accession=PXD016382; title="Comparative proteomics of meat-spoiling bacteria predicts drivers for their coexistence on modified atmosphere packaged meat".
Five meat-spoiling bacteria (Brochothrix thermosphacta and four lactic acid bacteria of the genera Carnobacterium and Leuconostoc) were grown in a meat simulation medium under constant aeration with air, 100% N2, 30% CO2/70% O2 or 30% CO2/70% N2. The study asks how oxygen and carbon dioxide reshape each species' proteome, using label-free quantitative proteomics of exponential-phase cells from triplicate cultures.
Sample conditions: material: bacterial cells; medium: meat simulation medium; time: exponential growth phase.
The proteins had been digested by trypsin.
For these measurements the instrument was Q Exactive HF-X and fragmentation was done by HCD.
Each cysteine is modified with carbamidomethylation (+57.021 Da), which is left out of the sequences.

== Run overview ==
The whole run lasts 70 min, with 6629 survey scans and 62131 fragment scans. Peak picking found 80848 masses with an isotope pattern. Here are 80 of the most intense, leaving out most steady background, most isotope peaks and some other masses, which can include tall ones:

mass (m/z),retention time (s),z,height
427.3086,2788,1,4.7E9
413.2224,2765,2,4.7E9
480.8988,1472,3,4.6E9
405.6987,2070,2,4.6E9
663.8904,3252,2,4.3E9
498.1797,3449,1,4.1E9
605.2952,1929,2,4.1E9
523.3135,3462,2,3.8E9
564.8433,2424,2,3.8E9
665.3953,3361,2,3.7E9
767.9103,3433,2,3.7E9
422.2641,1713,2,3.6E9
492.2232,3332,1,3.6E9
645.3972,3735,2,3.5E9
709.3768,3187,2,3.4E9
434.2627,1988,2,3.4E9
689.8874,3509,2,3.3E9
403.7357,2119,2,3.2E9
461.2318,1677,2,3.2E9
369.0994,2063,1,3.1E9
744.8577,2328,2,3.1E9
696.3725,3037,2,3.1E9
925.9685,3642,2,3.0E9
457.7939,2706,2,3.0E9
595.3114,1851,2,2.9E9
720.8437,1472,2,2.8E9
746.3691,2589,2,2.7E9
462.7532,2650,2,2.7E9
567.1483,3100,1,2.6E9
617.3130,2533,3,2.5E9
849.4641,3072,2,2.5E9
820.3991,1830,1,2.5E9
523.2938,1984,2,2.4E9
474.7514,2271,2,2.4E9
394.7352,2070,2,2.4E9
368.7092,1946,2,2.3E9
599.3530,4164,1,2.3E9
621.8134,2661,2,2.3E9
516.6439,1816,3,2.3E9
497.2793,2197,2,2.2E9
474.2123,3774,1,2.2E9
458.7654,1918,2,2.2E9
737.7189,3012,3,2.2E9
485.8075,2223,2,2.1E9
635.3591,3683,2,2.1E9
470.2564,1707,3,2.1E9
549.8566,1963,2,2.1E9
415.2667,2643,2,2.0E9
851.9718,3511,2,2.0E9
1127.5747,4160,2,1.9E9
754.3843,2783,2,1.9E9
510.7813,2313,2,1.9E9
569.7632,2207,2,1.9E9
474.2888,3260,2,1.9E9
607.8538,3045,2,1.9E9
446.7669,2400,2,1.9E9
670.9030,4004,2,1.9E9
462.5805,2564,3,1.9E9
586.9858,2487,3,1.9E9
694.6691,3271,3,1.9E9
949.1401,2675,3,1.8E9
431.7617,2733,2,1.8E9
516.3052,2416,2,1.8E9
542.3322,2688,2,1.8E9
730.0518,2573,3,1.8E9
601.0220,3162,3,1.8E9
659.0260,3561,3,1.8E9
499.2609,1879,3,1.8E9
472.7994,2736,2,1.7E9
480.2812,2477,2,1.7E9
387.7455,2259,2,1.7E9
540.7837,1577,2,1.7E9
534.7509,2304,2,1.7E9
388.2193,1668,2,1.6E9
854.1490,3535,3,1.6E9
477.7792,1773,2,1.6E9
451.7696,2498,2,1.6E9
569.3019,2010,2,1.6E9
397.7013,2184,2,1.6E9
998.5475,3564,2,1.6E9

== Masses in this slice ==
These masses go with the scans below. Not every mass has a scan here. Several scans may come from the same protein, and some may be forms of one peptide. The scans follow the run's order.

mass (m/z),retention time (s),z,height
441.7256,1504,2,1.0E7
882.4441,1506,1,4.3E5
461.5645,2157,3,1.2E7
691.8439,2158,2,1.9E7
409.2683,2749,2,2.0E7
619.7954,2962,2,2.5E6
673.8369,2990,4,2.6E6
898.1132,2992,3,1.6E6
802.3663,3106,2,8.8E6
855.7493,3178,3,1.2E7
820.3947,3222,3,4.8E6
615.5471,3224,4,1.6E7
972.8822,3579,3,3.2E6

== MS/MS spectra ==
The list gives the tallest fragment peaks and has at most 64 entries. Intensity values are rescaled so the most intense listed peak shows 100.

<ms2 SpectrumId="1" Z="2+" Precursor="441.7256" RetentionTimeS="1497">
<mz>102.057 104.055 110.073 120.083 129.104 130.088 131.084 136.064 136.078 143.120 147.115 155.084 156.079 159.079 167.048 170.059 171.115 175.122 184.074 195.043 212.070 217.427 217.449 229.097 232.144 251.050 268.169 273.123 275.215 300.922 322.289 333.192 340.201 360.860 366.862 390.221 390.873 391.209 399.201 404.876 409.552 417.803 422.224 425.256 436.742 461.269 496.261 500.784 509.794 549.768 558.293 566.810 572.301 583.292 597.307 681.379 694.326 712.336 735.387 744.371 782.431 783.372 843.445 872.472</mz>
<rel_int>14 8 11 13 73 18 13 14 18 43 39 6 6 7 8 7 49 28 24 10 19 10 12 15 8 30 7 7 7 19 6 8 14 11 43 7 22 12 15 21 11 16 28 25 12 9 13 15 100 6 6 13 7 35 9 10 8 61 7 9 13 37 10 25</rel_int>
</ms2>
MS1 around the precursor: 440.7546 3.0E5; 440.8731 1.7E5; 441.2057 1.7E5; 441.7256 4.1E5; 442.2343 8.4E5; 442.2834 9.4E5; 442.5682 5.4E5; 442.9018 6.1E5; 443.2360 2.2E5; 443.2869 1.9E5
What each peak is: 175.122 = y1, 232.144 = y2, 333.192 = y3, 496.261 = y4, 583.292 = y5, 712.336 = y6, 783.372 = y7, 171.115 = b2, 694.326 = y6-H2O, 143.120 = a2, 102.057 = immonium E, 136.078 = immonium Y
Candidates, best first:
- VAESYTGR (confident)
Protein: UvrABC system protein A (uvrA, A0AAW9JU16)

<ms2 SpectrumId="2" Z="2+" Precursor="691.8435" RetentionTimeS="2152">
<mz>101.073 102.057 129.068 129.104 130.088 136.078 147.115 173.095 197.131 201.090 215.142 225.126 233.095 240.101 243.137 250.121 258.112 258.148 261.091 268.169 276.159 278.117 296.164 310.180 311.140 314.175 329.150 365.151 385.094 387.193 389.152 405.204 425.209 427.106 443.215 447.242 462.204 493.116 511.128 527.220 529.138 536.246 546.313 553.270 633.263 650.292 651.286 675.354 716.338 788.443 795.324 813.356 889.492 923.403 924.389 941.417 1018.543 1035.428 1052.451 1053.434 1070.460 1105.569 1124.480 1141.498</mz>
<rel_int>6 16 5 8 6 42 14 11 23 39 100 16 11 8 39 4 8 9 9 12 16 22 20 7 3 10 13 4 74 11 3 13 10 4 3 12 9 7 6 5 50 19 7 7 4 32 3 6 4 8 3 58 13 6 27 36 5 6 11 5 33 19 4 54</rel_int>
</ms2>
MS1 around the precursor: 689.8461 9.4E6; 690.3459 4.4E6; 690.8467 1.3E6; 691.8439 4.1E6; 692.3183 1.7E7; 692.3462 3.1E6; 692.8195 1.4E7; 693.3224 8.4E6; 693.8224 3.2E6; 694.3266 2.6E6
What each peak is: 147.115 = y1, 310.180 = y2, 447.242 = y3, 546.313 = y4, 675.354 = y5, 788.443 = y6, 889.492 = y7, 1018.543 = y8, 1105.569 = y9, 278.117 = b2, 365.151 = b3, 129.104 = y1-H2O, 130.088 = y1-NH3, 261.091 = b2-NH3, 250.121 = a2, 102.057 = immonium E, 136.078 = immonium Y
Candidates, best first:
- YNSETLEVHYK (confident)
Protein: UvrABC system protein A (uvrA, A0AAW9JU16)
Probable second peptide in the scan: ELAEQYNMEEK [z=2] - 243.137 = b2, 276.159 = y2, 314.175 = b3, 405.204 = y3, 536.246 = y4, 650.292 = y5, 813.356 = y6, 941.417 = y7, 1070.460 = y8, 1141.498 = y9

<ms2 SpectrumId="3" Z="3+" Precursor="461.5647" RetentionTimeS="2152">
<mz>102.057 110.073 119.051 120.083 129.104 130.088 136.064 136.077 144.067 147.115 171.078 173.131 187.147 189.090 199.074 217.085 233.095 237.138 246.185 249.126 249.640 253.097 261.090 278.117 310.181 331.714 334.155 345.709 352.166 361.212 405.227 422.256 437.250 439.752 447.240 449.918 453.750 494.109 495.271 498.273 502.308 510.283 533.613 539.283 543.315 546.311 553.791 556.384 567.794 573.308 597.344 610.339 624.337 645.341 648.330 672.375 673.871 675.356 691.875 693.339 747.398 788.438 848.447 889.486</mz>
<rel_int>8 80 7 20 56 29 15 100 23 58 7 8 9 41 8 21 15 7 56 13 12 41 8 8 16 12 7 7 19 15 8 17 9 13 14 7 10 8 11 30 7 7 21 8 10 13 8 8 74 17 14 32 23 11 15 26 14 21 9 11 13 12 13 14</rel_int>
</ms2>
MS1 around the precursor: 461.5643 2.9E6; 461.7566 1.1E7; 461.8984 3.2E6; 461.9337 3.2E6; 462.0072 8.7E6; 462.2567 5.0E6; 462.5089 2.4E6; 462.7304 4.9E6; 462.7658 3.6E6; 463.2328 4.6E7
The same neutral mass as scan 2, at another charge and at about the same time. The peaks in common include scan 2's b2, y1, y2, y3, y4, y5, y6 and y7.
What each peak is: 147.115 = y1, 310.181 = y2, 447.240 = y3, 546.311 = y4, 675.356 = y5, 788.438 = y6, 889.486 = y7, 278.117 = b2, 129.104 = y1-H2O, 130.088 = y1-NH3, 261.090 = b2-NH3, 102.057 = immonium E, 110.073 = immonium H, 136.077 = immonium Y
Candidates, best first:
- YNSETLEVHYK (confident)
Protein: UvrABC system protein A (uvrA, A0AAW9JU16)

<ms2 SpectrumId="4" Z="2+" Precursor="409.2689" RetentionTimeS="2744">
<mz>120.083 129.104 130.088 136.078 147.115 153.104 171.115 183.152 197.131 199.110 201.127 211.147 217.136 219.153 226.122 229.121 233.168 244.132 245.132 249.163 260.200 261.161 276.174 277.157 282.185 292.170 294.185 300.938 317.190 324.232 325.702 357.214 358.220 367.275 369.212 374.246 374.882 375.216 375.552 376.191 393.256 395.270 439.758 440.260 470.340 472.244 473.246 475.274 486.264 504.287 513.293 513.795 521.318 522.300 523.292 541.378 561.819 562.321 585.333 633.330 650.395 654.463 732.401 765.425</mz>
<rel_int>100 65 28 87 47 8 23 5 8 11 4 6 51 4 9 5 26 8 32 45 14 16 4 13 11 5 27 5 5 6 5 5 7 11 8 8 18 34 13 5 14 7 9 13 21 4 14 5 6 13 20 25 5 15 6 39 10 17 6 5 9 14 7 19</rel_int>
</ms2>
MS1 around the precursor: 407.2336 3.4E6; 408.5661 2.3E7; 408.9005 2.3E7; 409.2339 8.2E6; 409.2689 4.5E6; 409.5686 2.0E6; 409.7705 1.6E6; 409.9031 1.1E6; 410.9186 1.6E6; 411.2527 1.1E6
What each peak is: 147.115 = y1, 260.200 = y2, 470.340 = y4, 541.378 = y5, 654.463 = y6, 277.157 = b2, 129.104 = y1-H2O, 130.088 = y1-NH3, 249.163 = a2, 282.185 = internal-LAP, 324.232 = internal-PIL, 395.270 = internal-LAPI, 136.078 = immonium Y
Candidates, best first:
- YLAPILK (confident)
Protein: UvrABC system protein A (uvrA, A0AAW9JU16)
Probable second peptide in the scan: TPFLDKEVFK [z=3] - 199.110 = b2, 294.185 = y2, 393.256 = y3, 522.300 = y4, 650.395 = y5, 765.425 = y6

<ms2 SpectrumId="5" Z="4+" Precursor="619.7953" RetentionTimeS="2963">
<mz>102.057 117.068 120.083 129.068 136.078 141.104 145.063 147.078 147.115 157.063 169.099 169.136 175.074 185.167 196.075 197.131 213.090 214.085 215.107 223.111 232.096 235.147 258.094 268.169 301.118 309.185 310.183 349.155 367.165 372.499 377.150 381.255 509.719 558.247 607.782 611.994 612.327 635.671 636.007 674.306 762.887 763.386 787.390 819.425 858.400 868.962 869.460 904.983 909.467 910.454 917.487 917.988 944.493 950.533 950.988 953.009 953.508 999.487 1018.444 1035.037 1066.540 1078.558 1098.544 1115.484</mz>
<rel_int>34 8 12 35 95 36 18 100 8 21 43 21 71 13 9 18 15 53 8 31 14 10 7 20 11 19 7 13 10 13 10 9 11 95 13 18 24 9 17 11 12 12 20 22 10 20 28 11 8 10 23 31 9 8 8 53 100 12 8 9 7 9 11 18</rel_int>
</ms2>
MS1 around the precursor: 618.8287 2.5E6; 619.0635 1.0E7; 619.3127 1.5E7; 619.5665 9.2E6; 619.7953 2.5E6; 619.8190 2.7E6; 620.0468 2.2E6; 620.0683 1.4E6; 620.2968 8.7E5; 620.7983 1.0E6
What each peak is: 858.400 = y7, 509.719 = y8++, 1115.484 = y9, 558.247 = y9++, 372.499 = y9+++, 607.782 = y10++, 674.306 = b5, 787.390 = b6, 1098.544 = b9, 102.057 = immonium E, 120.083 = immonium F, 136.078 = immonium Y
Candidates, best first:
- IEM(ox)HFLPDVYVPCEVCHGTR isolated at M+1 (fairly confident)
Protein: UvrABC system protein A (uvrA, A0AAW9JU16)

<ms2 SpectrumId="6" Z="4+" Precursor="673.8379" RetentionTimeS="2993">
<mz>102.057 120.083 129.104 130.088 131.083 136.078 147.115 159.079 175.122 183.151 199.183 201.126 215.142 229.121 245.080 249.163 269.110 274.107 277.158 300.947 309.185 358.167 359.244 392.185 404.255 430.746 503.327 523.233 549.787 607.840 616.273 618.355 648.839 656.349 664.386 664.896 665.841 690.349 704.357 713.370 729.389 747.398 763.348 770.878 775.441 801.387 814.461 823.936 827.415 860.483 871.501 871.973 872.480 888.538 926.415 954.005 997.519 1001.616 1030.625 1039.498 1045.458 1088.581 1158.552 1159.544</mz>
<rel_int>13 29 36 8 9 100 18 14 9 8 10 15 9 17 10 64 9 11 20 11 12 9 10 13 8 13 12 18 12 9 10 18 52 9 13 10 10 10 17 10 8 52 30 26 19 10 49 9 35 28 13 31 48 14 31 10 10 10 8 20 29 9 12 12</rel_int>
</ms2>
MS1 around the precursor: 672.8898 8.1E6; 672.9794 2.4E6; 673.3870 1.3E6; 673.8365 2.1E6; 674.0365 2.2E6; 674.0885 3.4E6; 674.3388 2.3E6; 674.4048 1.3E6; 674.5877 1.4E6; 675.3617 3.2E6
What each peak is: 175.122 = y1, 359.244 = y3, 690.349 = y6, 827.415 = y7, 997.519 = y9, 549.787 = y10++, 648.839 = y12++, 713.370 = y13++, 770.878 = y14++, 616.273 = b6, 763.348 = b7, 926.415 = b8, 1039.498 = b9, 704.357 = y13-H2O++, 1158.552 = b21-H2O++, 358.167 = internal-LDE, 102.057 = immonium E, 120.083 = immonium F, 136.078 = immonium Y
Candidates, best first:
- KSNGDNFYILDEPTTGLHTDDIAR (confident)
Protein: UvrABC system protein A (uvrA, A0AAW9JU16)

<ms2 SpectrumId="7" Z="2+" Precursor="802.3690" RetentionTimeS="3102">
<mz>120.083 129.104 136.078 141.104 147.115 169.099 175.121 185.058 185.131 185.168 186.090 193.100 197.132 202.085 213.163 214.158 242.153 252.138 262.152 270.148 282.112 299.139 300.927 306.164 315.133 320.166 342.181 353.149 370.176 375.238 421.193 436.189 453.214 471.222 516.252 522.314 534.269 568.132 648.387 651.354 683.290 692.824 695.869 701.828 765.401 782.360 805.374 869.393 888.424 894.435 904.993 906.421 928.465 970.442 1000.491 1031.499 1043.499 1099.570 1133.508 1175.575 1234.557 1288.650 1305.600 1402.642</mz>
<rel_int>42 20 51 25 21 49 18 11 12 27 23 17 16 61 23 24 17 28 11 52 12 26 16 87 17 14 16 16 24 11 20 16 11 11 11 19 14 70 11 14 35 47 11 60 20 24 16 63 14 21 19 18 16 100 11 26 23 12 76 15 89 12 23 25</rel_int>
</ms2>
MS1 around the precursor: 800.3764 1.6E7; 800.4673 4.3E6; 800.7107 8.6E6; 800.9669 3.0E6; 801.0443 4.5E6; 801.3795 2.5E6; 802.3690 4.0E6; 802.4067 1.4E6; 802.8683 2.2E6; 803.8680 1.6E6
What each peak is: 175.121 = y1, 306.164 = y2, 421.193 = y3, 683.290 = y5, 782.360 = y6, 869.393 = y7, 970.442 = y8, 1133.508 = y9, 1234.557 = y10, 1305.600 = y11, 1402.642 = y12, 701.828 = y12++, 202.085 = b2, 299.139 = b3, 370.176 = b4, 471.222 = b5, 692.824 = y12-H2O++, 185.058 = b2-NH3, 282.112 = b3-NH3, 353.149 = b4-NH3, 453.214 = b5-H2O, 342.181 = a4, 141.104 = internal-PA-CO, 169.099 = internal-PA, 252.138 = internal-PAT-H2O, 270.148 = internal-PAT, 120.083 = immonium F, 136.078 = immonium Y
Candidates, best first:
- SNPATYTSVFDDMR (confident)
Protein: UvrABC system protein A (uvrA, A0AAW9JU16)

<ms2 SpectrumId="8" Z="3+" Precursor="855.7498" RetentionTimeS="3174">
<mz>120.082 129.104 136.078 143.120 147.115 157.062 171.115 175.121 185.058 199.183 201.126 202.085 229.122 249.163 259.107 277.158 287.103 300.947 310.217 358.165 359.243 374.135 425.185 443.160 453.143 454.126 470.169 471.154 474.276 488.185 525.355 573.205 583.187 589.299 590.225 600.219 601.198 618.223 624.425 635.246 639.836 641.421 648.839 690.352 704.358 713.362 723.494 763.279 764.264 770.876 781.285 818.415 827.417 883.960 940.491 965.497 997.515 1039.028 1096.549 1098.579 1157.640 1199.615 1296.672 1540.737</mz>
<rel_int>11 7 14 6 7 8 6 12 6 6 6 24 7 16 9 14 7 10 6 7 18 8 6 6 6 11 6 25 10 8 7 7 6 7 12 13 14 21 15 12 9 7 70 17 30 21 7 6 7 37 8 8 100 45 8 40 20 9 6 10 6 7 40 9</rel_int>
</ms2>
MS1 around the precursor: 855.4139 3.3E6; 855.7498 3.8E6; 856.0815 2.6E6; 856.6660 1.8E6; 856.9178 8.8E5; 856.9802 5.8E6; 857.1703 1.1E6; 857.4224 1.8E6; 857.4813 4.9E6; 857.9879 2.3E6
What each peak is: 175.121 = y1, 359.243 = y3, 474.276 = y4, 589.299 = y5, 690.352 = y6, 827.417 = y7, 940.491 = y8, 997.515 = y9, 1098.579 = y10, 1199.615 = y11, 1296.672 = y12, 648.839 = y12++, 713.362 = y13++, 1540.737 = y14, 770.876 = y14++, 883.960 = y16++, 965.497 = y17++, 1039.028 = y18++, 202.085 = b2, 259.107 = b3, 374.135 = b4, 488.185 = b5, 635.246 = b6, 639.836 = y12-H2O++, 704.358 = y13-H2O++, 818.415 = y15-H2O++, 185.058 = b2-NH3, 470.169 = b5-H2O, 471.154 = b5-NH3, 618.223 = b6-NH3, 781.285 = b7-NH3, 143.120 = internal-GL-CO, 171.115 = internal-GL, 201.126 = internal-LD-CO, 229.122 = internal-LD, 249.163 = internal-YI-CO, 277.158 = internal-YI, 287.103 = internal-NGD, 358.165 = internal-LDE, 425.185 = internal-NFY, 120.082 = immonium F, 136.078 = immonium Y
Candidates, best first:
- SNGDNFYILDEPTTGLHTDDIAR isolated at M+1 (confident)
Protein: UvrABC system protein A (uvrA, A0AAW9JU16)

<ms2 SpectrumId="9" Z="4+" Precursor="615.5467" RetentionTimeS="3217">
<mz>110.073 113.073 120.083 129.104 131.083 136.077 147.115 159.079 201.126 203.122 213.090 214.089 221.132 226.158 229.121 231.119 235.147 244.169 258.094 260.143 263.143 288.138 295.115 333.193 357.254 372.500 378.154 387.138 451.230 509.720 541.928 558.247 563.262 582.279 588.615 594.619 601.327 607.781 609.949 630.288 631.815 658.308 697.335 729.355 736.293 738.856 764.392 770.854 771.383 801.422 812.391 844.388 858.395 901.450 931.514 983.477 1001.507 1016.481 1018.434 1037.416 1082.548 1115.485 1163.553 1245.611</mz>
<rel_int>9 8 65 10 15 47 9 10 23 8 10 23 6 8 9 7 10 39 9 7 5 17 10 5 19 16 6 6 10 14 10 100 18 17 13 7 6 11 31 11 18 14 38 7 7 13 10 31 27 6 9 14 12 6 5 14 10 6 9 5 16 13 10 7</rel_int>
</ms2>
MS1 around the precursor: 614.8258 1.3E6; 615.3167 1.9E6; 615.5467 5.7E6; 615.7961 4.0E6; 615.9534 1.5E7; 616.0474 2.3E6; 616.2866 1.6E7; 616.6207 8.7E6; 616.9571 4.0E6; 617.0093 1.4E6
What each peak is: 333.193 = y3, 630.288 = y5, 729.355 = y6, 858.395 = y7, 1018.434 = y8, 509.720 = y8++, 1115.485 = y9, 558.247 = y9++, 372.500 = y9+++, 607.781 = y10++, 738.856 = y12++, 658.308 = b5, 983.477 = b8, 1082.548 = b9, 1245.611 = b10, 201.126 = internal-EV-CO, 213.090 = internal-PD, 229.121 = internal-EV, 235.147 = internal-VY-CO, 258.094 = internal-PC, 263.143 = internal-VY, 387.138 = internal-PCE, 110.073 = immonium H, 120.083 = immonium F, 136.077 = immonium Y
Candidates, best first:
- IEMHFLPDVYVPCEVCHGTR (confident)
Protein: UvrABC system protein A (uvrA, A0AAW9JU16)
Probable second peptide in the scan: GTFM(ox)MVFDHYEDLPK [z=3] - 147.115 = y1, 159.079 = b2, 244.169 = y2, 357.254 = y3, 601.327 = y5, 764.392 = y6, 901.450 = y7, 1016.481 = y8, 1163.553 = y9

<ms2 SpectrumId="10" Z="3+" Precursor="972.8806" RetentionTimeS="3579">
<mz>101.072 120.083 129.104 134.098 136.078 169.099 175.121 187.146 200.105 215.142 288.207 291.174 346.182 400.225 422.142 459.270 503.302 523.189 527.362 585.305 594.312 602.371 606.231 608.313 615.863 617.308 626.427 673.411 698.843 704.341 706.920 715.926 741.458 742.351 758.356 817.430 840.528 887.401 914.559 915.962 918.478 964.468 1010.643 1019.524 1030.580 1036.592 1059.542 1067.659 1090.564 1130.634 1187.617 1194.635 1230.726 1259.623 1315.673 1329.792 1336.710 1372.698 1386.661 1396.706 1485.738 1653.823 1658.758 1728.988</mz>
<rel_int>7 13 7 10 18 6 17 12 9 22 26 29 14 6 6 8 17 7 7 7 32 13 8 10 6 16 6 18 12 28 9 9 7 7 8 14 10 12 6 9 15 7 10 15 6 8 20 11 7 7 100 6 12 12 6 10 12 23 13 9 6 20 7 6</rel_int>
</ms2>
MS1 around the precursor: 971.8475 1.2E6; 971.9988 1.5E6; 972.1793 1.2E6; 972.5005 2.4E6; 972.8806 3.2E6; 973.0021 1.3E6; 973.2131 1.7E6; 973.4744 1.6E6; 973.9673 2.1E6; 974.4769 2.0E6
What each peak is: 175.121 = y1, 617.308 = y6, 704.341 = y7, 817.430 = y8, 918.478 = y9, 1019.524 = y10, 1090.564 = y11, 1187.617 = y12, 594.312 = y12++, 1315.673 = y13, 1372.698 = y14, 527.362 = b5, 626.427 = b6, 741.458 = b7, 840.528 = b8, 1010.643 = b10, 1067.659 = b11, 1230.726 = b12, 615.863 = b12++, 1329.792 = b13, 715.926 = b14++, 585.305 = y12-H2O++, 706.920 = b14-H2O++, 169.099 = internal-PA, 187.146 = internal-TI-CO, 200.105 = internal-AQ, 215.142 = internal-TI, 400.225 = internal-TLGQ, 101.072 = immonium Q, 136.078 = immonium Y
Candidates, best first:
- KLATIVDVGLGYVTLGQPATTLSGGEAQR isolated at M+1 (confident)
Protein: UvrABC system protein A (uvrA, A0AAW9JU16)

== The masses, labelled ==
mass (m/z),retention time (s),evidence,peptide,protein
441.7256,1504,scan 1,VAESYTGR,uvrA
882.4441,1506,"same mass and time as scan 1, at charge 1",VAESYTGR,uvrA
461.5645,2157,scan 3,YNSETLEVHYK,uvrA
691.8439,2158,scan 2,YNSETLEVHYK,uvrA
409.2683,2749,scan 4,YLAPILK,uvrA
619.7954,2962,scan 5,IEM(ox)HFLPDVYVPCEVCHGTR isolated at M+1,uvrA
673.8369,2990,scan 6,KSNGDNFYILDEPTTGLHTDDIAR,uvrA
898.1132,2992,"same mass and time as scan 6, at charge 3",KSNGDNFYILDEPTTGLHTDDIAR,uvrA
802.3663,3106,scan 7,SNPATYTSVFDDMR,uvrA
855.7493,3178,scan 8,SNGDNFYILDEPTTGLHTDDIAR isolated at M+1,uvrA
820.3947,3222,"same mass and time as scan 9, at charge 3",IEMHFLPDVYVPCEVCHGTR,uvrA
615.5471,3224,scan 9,IEMHFLPDVYVPCEVCHGTR,uvrA
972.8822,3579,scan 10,KLATIVDVGLGYVTLGQPATTLSGGEAQR isolated at M+1,uvrA

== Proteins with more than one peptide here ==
- Scans 1, 2, 3, 4, 5, 6, 7, 8, 9 and 10: 8 peptides of UvrABC system protein A (uvrA, A0AAW9JU16). These scans cover residues 697-710, 749-779, 807-835, 845-868 and 925-939 of its 949 residues.